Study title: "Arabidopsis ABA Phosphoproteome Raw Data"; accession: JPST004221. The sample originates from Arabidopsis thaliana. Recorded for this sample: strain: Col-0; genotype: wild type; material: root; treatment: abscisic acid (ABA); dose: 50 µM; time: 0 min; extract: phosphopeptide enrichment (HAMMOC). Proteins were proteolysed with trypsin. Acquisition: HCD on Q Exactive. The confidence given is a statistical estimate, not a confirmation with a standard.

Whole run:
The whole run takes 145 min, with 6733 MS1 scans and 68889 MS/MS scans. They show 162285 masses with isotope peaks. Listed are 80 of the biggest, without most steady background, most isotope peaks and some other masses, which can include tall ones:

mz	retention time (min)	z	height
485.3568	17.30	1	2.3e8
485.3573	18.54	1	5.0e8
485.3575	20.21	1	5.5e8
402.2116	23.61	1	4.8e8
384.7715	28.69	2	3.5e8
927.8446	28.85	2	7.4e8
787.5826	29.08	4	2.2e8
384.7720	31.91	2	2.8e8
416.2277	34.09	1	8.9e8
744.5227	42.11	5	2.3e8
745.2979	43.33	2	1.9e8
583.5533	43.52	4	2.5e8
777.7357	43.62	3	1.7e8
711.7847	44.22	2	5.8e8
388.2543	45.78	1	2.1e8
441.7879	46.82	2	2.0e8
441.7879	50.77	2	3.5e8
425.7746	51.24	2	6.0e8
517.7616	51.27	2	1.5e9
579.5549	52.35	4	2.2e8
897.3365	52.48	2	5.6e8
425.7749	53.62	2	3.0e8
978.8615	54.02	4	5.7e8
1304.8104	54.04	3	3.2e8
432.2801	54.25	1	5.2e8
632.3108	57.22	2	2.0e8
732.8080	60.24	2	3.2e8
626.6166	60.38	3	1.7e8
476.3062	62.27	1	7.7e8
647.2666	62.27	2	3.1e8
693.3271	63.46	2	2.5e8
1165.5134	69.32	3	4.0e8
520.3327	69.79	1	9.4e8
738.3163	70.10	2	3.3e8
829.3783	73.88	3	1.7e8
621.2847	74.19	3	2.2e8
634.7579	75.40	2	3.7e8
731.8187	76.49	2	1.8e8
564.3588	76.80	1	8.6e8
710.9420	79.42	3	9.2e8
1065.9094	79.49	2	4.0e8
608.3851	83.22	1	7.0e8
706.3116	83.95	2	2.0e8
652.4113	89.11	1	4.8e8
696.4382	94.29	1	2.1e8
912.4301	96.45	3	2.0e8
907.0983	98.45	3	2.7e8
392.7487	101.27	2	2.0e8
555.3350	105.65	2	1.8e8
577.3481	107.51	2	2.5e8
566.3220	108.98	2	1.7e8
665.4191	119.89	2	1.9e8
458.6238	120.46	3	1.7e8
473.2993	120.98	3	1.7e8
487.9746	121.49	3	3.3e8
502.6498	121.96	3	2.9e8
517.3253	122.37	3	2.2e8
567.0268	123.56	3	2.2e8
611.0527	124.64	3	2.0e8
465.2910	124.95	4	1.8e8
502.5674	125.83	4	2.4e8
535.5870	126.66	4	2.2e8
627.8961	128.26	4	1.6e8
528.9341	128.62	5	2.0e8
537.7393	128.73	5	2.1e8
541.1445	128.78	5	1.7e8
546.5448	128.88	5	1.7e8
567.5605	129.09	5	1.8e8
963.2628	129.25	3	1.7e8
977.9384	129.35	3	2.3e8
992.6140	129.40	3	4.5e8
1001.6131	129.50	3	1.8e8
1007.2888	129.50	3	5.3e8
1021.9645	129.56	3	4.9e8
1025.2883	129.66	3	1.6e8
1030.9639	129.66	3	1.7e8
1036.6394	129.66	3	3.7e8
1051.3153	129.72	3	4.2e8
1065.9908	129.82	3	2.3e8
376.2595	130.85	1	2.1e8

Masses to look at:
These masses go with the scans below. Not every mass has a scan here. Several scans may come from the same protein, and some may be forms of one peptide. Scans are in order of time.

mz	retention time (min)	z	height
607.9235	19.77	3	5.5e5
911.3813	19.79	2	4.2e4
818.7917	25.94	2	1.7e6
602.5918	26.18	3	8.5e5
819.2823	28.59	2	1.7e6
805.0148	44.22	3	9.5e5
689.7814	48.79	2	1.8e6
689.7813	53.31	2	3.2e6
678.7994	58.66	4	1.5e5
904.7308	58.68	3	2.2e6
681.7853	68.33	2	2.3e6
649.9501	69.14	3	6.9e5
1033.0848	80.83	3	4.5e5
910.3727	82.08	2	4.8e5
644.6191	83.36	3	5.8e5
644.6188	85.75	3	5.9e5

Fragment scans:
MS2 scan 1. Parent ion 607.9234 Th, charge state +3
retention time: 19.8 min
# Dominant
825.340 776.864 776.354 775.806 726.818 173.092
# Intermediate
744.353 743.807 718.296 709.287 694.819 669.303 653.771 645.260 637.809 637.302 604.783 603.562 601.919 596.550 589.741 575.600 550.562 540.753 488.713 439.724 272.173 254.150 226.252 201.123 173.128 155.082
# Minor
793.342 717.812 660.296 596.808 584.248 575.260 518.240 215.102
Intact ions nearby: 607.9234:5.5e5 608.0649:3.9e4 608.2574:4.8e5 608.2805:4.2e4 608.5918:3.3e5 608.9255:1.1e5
Ion assignments:
272.173 y2
488.713 y7++
589.741 y9++
653.771 y10++
718.296 y11++
825.340 y13++
550.562 y13+++
584.248 y14+++
173.092 b2
775.806 b13++
439.724 y7-H3PO4++
540.753 y9-H3PO4++
604.783 y10-H3PO4++
645.260 y10-NH3++
669.303 y11-H3PO4++
709.287 y11-H2O++
776.354 y13-H3PO4++
793.342 y13-CH4SO++
155.082 b2-H2O
254.150 b3-H2O
726.818 b13-H3PO4++
575.260 p-H3PO4+++
601.919 p-H2O+++
173.128 int. TV-CO
201.123 int. TV
215.102 int. VD
Candidates, best first:
  ATVDEQSDRPS[+79.9663]M[+15.9949]HPR - 90%
Source protein: Probable protein S-acyltransferase 7 (PAT07, Q0WQK2)

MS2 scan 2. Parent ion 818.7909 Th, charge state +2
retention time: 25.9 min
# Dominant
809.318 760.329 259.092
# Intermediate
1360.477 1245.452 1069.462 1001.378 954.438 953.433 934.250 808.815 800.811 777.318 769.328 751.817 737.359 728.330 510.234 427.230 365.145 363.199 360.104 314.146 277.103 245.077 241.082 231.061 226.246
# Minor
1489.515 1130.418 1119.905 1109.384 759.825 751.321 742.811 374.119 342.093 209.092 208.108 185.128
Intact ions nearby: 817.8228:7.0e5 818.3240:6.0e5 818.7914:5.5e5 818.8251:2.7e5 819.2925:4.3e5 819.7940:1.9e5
Ion assignments:
277.103 y2
185.128 b2
427.230 b5
1001.378 b11
1130.418 b12
1245.452 b13
1360.477 b14
1489.515 b15
259.092 y2-H2O
374.119 y3-H2O
342.093 int. DDE-H2O
360.104 int. DDE
Candidates, best first:
  ALNGAGGDDDDEDDEE - 90%
Source protein: Large ribosomal subunit protein uL18z (RPL5A, Q8LBI1) (or a close relative)

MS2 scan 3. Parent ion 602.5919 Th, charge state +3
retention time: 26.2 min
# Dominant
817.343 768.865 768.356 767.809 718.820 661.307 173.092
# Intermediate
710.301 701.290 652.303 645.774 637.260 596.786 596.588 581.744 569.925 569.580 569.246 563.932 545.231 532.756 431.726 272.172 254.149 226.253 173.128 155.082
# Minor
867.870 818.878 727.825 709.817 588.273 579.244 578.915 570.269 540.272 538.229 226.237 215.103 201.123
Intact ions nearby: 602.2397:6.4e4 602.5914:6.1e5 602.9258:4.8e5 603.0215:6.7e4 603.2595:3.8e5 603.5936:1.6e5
Relative to scan 1, the neutral mass is about 15.99 Da lighter. The peaks in common include that scan's b2 and y2. Moved by the same mass, divided by the ion's charge: that scan's b13++ to 767.809, y9++ to 581.744, y10++ to 645.774, y11++ to 710.301, y13++ to 817.343.
Ion assignments:
272.172 y2
540.272 y4
538.229 y8++
581.744 y9++
645.774 y10++
710.301 y11++
817.343 y13++
545.231 y13+++
867.870 y14++
578.915 y14+++
173.092 b2
767.809 b13++
431.726 y7-H3PO4++
532.756 y9-H3PO4++
596.786 y10-H3PO4++
637.260 y10-NH3++
661.307 y11-H3PO4++
701.290 y11-H2O++
768.356 y13-H3PO4++
818.878 y14-H3PO4++
155.082 b2-H2O
254.149 b3-H2O
718.820 b13-H3PO4++
596.588 p-H2O+++
173.128 int. TV-CO
201.123 int. TV
215.103 int. VD
Candidates, best first:
  ATVDEQSDRPS[+79.9663]MHPR - 95%
Source protein: Probable protein S-acyltransferase 7 (PAT07, Q0WQK2)

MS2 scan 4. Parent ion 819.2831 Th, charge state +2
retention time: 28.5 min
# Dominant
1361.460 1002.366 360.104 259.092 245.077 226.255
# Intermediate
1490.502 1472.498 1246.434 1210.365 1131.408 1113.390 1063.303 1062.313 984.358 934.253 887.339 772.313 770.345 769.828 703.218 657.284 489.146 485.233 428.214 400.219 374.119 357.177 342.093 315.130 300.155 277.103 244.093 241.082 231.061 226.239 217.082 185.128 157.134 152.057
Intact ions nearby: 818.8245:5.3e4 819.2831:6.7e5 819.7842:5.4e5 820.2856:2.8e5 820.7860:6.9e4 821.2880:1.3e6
Relative to scan 2, this peptide measures about 0.98 Da heavier. Shared peaks include scan 2's b2 and y2. Moved by the same mass: that scan's b5 to 428.214, b11 to 1002.366, b12 to 1131.408, b13 to 1246.434, b14 to 1361.460.
Ion assignments:
277.103 y2
185.128 b2
300.155 b3
357.177 b4
428.214 b5
485.233 b6
657.284 b8
772.313 b9
887.339 b10
1002.366 b11
1131.408 b12
1246.434 b13
1361.460 b14
1490.502 b15
259.092 y2-H2O
374.119 y3-H2O
489.146 y4-H2O
984.358 b11-H2O
1113.390 b12-H2O
1472.498 b15-H2O
157.134 a2
400.219 a5
217.082 int. DE-CO
231.061 int. DD
244.093 int. N[+0.9840]GA
245.077 int. DE
342.093 int. DDE-H2O
360.104 int. DDE
Candidates, best first:
  ALN[+0.9840]GAGGDDDDEDDEE - 98%
Source protein: Large ribosomal subunit protein uL18z (RPL5A, Q8LBI1) (or a close relative)

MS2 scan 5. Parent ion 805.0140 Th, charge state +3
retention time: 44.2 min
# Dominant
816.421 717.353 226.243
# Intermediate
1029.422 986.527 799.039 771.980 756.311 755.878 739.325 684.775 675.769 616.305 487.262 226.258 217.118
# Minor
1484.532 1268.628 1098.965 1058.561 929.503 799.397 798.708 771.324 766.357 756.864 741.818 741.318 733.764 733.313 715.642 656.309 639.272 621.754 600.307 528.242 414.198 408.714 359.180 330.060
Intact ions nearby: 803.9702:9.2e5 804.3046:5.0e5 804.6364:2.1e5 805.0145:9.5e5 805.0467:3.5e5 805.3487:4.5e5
Ion assignments:
217.118 y2
487.262 y4
616.305 y5
717.353 y6
359.180 y6++
816.421 y7
408.714 y7++
929.503 y8
986.527 y9
414.198 b4
528.242 b5
771.324 b7
1484.532 b16
1098.965 b22++
799.397 y7-NH3
600.307 y12-H2O++
639.272 b6-NH3
Candidates, best first:
  VGEQNQN[+0.9840]GGGS[+79.9663]SSGSGLVTENRPT - 85%
Source protein: Probable protein S-acyltransferase 7 (PAT07, Q0WQK2)

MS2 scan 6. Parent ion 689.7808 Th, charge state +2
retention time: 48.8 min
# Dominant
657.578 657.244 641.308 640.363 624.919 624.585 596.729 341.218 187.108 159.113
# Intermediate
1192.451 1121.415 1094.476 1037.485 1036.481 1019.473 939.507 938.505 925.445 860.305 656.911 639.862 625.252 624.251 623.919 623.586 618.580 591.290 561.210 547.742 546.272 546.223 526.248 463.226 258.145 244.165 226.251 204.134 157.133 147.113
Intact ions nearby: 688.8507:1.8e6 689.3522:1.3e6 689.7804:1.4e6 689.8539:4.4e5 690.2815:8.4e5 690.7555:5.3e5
Ion assignments:
147.113 y1
204.134 y2
546.272 y5
860.305 y7
1121.415 y10
561.210 y10++
1192.451 y11
596.729 y11++
187.108 b2
258.145 b3
1094.476 y11-H3PO4
547.742 y11-H3PO4++
159.113 a2
Candidates, best first:
  SVAGGFM[+15.9949]S[+79.9663]PNMGK - 98%
Source protein: Probable protein S-acyltransferase 7 (PAT07, Q0WQK2)

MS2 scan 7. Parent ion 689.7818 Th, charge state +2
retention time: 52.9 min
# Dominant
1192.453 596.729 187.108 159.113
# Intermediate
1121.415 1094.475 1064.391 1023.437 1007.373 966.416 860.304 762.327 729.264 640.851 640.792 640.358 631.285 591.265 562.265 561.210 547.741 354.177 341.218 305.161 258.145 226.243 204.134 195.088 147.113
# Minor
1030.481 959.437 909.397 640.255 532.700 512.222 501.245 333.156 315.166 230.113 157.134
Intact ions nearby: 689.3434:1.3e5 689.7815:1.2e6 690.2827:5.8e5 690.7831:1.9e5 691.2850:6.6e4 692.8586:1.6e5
The same precursor as scan 6, but 4 min later. A modification may sit on another residue here, which would move the fragments between the two sites. Recurring here: scan 6's b3, y1, y2, y7, y10, y10++, y11 and y11++.
Ion assignments:
147.113 y1
204.134 y2
562.265 y5
729.264 y6
860.304 y7
1007.373 y8
1064.391 y9
532.700 y9++
1121.415 y10
561.210 y10++
1192.453 y11
596.729 y11++
187.108 b2
258.145 b3
315.166 b4
333.156 y3-H2O
631.285 y6-H3PO4
762.327 y7-H3PO4
909.397 y8-H3PO4
966.416 y9-H3PO4
1023.437 y10-H3PO4
512.222 y10-H3PO4++
1094.475 y11-H3PO4
547.741 y11-H3PO4++
354.177 b5-H2O
501.245 b6-H2O
159.113 a2
640.792 p-H3PO4++
Candidates, best first:
  SVAGGFMS[+79.9663]PNM[+15.9949]GK - 99%
Source protein: Probable protein S-acyltransferase 7 (PAT07, Q0WQK2)

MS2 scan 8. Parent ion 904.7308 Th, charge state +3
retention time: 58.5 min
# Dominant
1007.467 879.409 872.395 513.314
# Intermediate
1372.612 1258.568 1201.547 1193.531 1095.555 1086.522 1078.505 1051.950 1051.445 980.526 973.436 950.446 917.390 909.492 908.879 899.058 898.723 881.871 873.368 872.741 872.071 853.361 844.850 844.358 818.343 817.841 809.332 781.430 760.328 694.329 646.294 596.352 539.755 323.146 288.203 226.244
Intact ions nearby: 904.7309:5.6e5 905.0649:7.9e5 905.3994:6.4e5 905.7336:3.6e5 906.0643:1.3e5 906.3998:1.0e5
Ion assignments:
288.203 y2
513.314 y4
694.329 y5
879.409 y7
950.446 y8
1007.467 y9
1078.505 y10
539.755 y10++
1193.531 y11
323.146 b3
646.294 b6
872.395 b8
973.436 b9
1086.522 b10
1201.547 b11
1258.568 b12
1372.612 b13
760.328 b14++
817.841 b15++
853.361 b16++
881.871 b17++
917.390 b18++
596.352 y5-H3PO4
781.430 y7-H3PO4
909.492 y9-H3PO4
980.526 y10-H3PO4
1095.555 y11-H3PO4
809.332 b15-NH3++
844.358 b16-H2O++
844.850 b16-NH3++
908.879 b18-NH3++
1051.445 b21-H3PO4++
872.071 p-H3PO4+++
898.723 p-H2O+++
899.058 p-NH3+++
818.343 b15++ 13C
1051.950 b21-H3PO4++ 13C
Candidates, best first:
  NAHPPEPETLDGNM[+15.9949]DAGAGQT[+79.9663]PQLR - 99%
Source protein: Probable protein S-acyltransferase 7 (PAT07, Q0WQK2)

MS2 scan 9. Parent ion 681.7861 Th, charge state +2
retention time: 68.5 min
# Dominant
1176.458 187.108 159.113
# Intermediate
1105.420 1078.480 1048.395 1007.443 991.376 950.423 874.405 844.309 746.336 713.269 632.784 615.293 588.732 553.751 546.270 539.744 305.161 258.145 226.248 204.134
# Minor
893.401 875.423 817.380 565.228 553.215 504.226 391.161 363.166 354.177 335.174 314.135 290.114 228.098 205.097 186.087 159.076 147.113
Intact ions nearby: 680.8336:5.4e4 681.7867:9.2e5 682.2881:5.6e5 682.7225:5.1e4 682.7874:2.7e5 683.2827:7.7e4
Compared with scan 6, this peptide measures about 15.99 Da lighter. The peaks in common include scan 6's b2, b3, y1, y2 and y5. Moved by the same mass, divided by the ion's charge: scan 6's y7 to 844.309, y10 to 1105.420, y10++ to 553.215, y11 to 1176.458, y11++ to 588.732.
Ion assignments:
147.113 y1
204.134 y2
335.174 y3
546.270 y5
713.269 y6
844.309 y7
991.376 y8
1048.395 y9
1105.420 y10
553.215 y10++
1176.458 y11
588.732 y11++
187.108 b2
258.145 b3
615.293 y6-H3PO4
746.336 y7-H3PO4
893.401 y8-H3PO4
950.423 y9-H3PO4
1007.443 y10-H3PO4
504.226 y10-H3PO4++
1078.480 y11-H3PO4
539.744 y11-H3PO4++
354.177 b5-H2O
159.113 a2
186.087 int. AGG
205.097 int. GF
Candidates, best first:
  SVAGGFMS[+79.9663]PNMGK - 99%
Source protein: Probable protein S-acyltransferase 7 (PAT07, Q0WQK2)

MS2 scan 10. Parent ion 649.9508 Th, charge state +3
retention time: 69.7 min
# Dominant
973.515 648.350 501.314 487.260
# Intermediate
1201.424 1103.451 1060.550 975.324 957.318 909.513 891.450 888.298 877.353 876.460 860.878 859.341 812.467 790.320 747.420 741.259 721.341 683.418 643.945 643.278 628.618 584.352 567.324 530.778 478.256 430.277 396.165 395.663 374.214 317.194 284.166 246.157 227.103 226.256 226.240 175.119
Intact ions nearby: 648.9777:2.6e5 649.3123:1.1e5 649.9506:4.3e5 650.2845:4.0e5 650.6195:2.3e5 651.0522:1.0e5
Ion assignments:
175.119 y1
246.157 y2
317.194 y3
430.277 y4
501.314 y5
648.350 y6
747.420 y7
374.214 y7++
876.460 y8
973.515 y9
487.260 y9++
1060.550 y10
530.778 y10++
741.259 b6
888.298 b7
975.324 b8
1201.424 b10
584.352 y6-CH4SO
683.418 y7-CH4SO
812.467 y8-CH4SO
909.513 y9-CH4SO
478.256 y9-H2O++
643.278 b6-H3PO4
790.320 b7-H3PO4
395.663 b7-H3PO4++
877.353 b8-H3PO4
957.318 b8-H2O
1103.451 b10-H3PO4
628.618 p-CH4SO+++
643.945 p-H2O+++
227.103 int. PE
Candidates, best first:
  KSGS[+79.9663]WDM[+15.9949]SPEVM[+15.9949]ALAAR - 50%
  KS[+79.9663]GSWDM[+15.9949]SPEVM[+15.9949]ALAAR - 50%
Source protein: Probable protein S-acyltransferase 7 (PAT07, Q0WQK2)

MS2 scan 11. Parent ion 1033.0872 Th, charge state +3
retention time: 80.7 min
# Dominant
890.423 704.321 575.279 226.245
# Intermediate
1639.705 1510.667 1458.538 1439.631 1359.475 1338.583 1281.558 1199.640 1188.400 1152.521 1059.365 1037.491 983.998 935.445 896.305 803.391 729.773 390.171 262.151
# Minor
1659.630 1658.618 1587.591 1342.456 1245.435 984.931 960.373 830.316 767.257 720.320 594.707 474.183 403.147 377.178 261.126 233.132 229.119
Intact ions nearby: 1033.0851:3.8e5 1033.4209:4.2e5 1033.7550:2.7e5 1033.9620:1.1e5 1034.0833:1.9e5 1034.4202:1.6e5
Ion assignments:
262.151 y2
377.178 y3
575.279 y5
704.321 y6
803.391 y7
890.423 y8
1037.491 y9
1152.521 y10
1281.558 y11
1338.583 y12
1439.631 y13
720.320 y13++
1510.667 y14
1639.705 y15
261.126 b2
390.171 b3
767.257 b6
896.305 b7
1059.365 b8
1188.400 b9
1245.435 b10
1359.475 b11
1458.538 b12
1587.591 b13
1658.618 b14
1342.456 b11-NH3
233.132 a2
229.119 int. VE
403.147 int. TGED
1659.630 b14 13C
Candidates, best first:
  M[+15.9949]LEM[+15.9949]DDEYEGNVEATGEDFSVEPTDSR - 99%
Source protein: Large ribosomal subunit protein uL18z (RPL5A, Q8LBI1) (or a close relative)

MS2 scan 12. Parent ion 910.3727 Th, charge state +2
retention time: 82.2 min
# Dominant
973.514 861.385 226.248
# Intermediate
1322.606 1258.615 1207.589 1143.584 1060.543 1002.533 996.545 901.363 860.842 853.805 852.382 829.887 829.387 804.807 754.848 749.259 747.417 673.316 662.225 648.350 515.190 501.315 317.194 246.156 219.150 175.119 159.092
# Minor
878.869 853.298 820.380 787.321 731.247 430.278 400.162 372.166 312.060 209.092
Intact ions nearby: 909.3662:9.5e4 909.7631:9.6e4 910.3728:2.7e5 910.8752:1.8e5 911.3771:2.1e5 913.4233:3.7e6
Ion assignments:
175.119 y1
246.156 y2
317.194 y3
430.278 y4
501.315 y5
648.350 y6
747.417 y7
973.514 y9
1060.543 y10
1207.589 y11
1322.606 y12
754.848 y13++
312.060 b3
996.545 y10-CH4SO
1143.584 y11-CH4SO
1258.615 y12-CH4SO
400.162 b4-H3PO4
515.190 b5-H3PO4
662.225 b6-H3PO4
749.259 b7-H3PO4
861.385 p-H3PO4++
901.363 p-H2O++
159.092 immonium W
Candidates, best first:
  S[+79.9663]GSWDM[+15.9949]SPEVM[+15.9949]ALAAR - 55%
  SGS[+79.9663]WDM[+15.9949]SPEVM[+15.9949]ALAAR - 45%
Source protein: Probable protein S-acyltransferase 7 (PAT07, Q0WQK2)

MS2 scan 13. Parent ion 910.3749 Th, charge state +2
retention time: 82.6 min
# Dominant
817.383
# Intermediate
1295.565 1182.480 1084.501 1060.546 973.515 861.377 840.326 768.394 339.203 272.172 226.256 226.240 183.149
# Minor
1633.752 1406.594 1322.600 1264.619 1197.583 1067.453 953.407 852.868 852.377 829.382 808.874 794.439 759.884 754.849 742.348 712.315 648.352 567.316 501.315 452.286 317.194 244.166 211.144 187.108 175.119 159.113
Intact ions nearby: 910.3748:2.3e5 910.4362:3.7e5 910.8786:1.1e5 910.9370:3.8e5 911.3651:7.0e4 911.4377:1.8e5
Ion assignments:
175.119 y1
317.194 y3
501.315 y5
648.352 y6
973.515 y9
1060.546 y10
1322.600 y12
754.849 y13++
Candidates, best first:
  S[+79.9663]GSWDM[+15.9949]SPEVM[+15.9949]ALAAR - 65%
  SGS[+79.9663]WDM[+15.9949]SPEVM[+15.9949]ALAAR - 35%
Source protein: Probable protein S-acyltransferase 7 (PAT07, Q0WQK2)

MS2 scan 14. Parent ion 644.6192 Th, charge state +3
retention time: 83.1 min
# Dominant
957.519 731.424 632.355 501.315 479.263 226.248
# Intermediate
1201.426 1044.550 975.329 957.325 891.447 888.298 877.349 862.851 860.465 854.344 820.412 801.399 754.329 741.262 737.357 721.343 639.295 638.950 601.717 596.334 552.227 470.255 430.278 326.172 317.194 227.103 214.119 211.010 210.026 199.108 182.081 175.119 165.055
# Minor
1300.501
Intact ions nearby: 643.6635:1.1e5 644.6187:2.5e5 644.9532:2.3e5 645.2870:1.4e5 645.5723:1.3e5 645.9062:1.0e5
Ion assignments:
175.119 y1
317.194 y3
430.278 y4
501.315 y5
632.355 y6
731.424 y7
860.465 y8
957.519 y9
479.263 y9++
1044.550 y10
741.262 b6
888.298 b7
975.329 b8
1201.426 b10
1300.501 b11
470.255 y9-H2O++
199.108 b2-NH3
877.349 b8-H3PO4
957.325 b8-H2O
552.227 b10-H3PO4++
227.103 int. PE
326.172 int. PEV
Candidates, best first:
  KSGS[+79.9663]WDM[+15.9949]SPEVMALAAR - 65%
  KS[+79.9663]GSWDM[+15.9949]SPEVMALAAR - 35%
Source protein: Probable protein S-acyltransferase 7 (PAT07, Q0WQK2)

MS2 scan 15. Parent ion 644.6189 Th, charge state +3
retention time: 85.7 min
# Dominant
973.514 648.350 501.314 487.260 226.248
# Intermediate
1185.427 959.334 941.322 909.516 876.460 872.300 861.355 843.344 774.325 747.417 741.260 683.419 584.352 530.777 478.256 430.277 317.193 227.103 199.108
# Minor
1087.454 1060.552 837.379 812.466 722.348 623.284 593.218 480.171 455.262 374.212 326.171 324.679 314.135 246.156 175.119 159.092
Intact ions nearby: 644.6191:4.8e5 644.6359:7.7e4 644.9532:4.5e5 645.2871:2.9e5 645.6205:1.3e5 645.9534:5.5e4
Ion assignments:
175.119 y1
246.156 y2
317.193 y3
430.277 y4
501.314 y5
648.350 y6
324.679 y6++
747.417 y7
374.212 y7++
876.460 y8
973.514 y9
487.260 y9++
1060.552 y10
530.777 y10++
741.260 b6
872.300 b7
959.334 b8
480.171 b8++
1185.427 b10
593.218 b10++
584.352 y6-CH4SO
683.419 y7-CH4SO
812.466 y8-CH4SO
909.516 y9-CH4SO
455.262 y9-CH4SO++
478.256 y9-H2O++
199.108 b2-NH3
774.325 b7-H3PO4
861.355 b8-H3PO4
941.322 b8-H2O
1087.454 b10-H3PO4
623.284 p-CH4SO+++
227.103 int. PE
314.135 int. SPE
326.171 int. PEV
159.092 immonium W
Candidates, best first:
  KSGS[+79.9663]WDMSPEVM[+15.9949]ALAAR - 65%
  KS[+79.9663]GSWDMSPEVM[+15.9949]ALAAR - 35%
Source protein: Probable protein S-acyltransferase 7 (PAT07, Q0WQK2)

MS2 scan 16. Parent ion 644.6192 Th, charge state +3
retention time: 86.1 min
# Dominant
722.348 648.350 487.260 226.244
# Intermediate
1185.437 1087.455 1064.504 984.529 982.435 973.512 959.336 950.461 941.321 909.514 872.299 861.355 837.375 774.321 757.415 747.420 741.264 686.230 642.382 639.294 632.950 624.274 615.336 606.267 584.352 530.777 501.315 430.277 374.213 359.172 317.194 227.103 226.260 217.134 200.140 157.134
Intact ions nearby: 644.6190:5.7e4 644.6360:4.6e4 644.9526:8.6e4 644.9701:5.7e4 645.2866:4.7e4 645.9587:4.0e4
Ion assignments:
317.194 y3
430.277 y4
501.315 y5
648.350 y6
747.420 y7
374.213 y7++
973.512 y9
487.260 y9++
530.777 y10++
741.264 b6
872.299 b7
959.336 b8
1185.437 b10
584.352 y6-CH4SO
909.514 y9-CH4SO
774.321 b7-H3PO4
861.355 b8-H3PO4
941.321 b8-H2O
1087.455 b10-H3PO4
227.103 int. PE
Candidates, best first:
  KSGS[+79.9663]WDMSPEVM[+15.9949]ALAAR - 50%
  KS[+79.9663]GSWDMSPEVM[+15.9949]ALAAR - 45%
Source protein: Probable protein S-acyltransferase 7 (PAT07, Q0WQK2)

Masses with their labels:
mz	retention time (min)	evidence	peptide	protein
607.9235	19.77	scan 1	ATVDEQSDRPS[+79.9663]M[+15.9949]HPR	PAT07
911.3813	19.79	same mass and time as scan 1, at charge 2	ATVDEQSDRPS[+79.9663]M[+15.9949]HPR	PAT07
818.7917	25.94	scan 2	ALNGAGGDDDDEDDEE	RPL5A (or a close relative)
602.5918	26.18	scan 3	ATVDEQSDRPS[+79.9663]MHPR	PAT07
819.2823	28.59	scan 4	ALN[+0.9840]GAGGDDDDEDDEE	RPL5A (or a close relative)
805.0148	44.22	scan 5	VGEQNQN[+0.9840]GGGS[+79.9663]SSGSGLVTENRPT	PAT07
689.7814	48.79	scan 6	SVAGGFM[+15.9949]S[+79.9663]PNMGK	PAT07
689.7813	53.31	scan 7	SVAGGFMS[+79.9663]PNM[+15.9949]GK	PAT07
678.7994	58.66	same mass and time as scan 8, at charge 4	NAHPPEPETLDGNM[+15.9949]DAGAGQT[+79.9663]PQLR	PAT07
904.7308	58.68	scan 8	NAHPPEPETLDGNM[+15.9949]DAGAGQT[+79.9663]PQLR	PAT07
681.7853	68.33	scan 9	SVAGGFMS[+79.9663]PNMGK	PAT07
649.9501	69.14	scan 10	KSGS[+79.9663]WDM[+15.9949]SPEVM[+15.9949]ALAAR (site uncertain)	PAT07
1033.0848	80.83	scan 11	M[+15.9949]LEM[+15.9949]DDEYEGNVEATGEDFSVEPTDSR	RPL5A (or a close relative)
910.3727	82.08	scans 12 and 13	S[+79.9663]GSWDM[+15.9949]SPEVM[+15.9949]ALAAR (site uncertain)	PAT07
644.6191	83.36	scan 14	KSGS[+79.9663]WDM[+15.9949]SPEVMALAAR (site uncertain)	PAT07
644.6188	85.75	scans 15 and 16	KSGS[+79.9663]WDMSPEVM[+15.9949]ALAAR (site uncertain)	PAT07

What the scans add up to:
- Scans 1, 3, 5, 6, 7, 8, 9, 10, 12, 13, 14, 15 and 16: 6 peptides of Probable protein S-acyltransferase 7 (PAT07, Q0WQK2). These scans cover residues 108-132, 320-332, 382-396 and 403-443 of its 443 residues.
- Scans 2, 4 and 11: 2 peptides of Large ribosomal subunit protein uL18z (RPL5A, Q8LBI1). These scans cover residues 112-138 and 286-301 of its 301 residues. Each could also come from a close relative.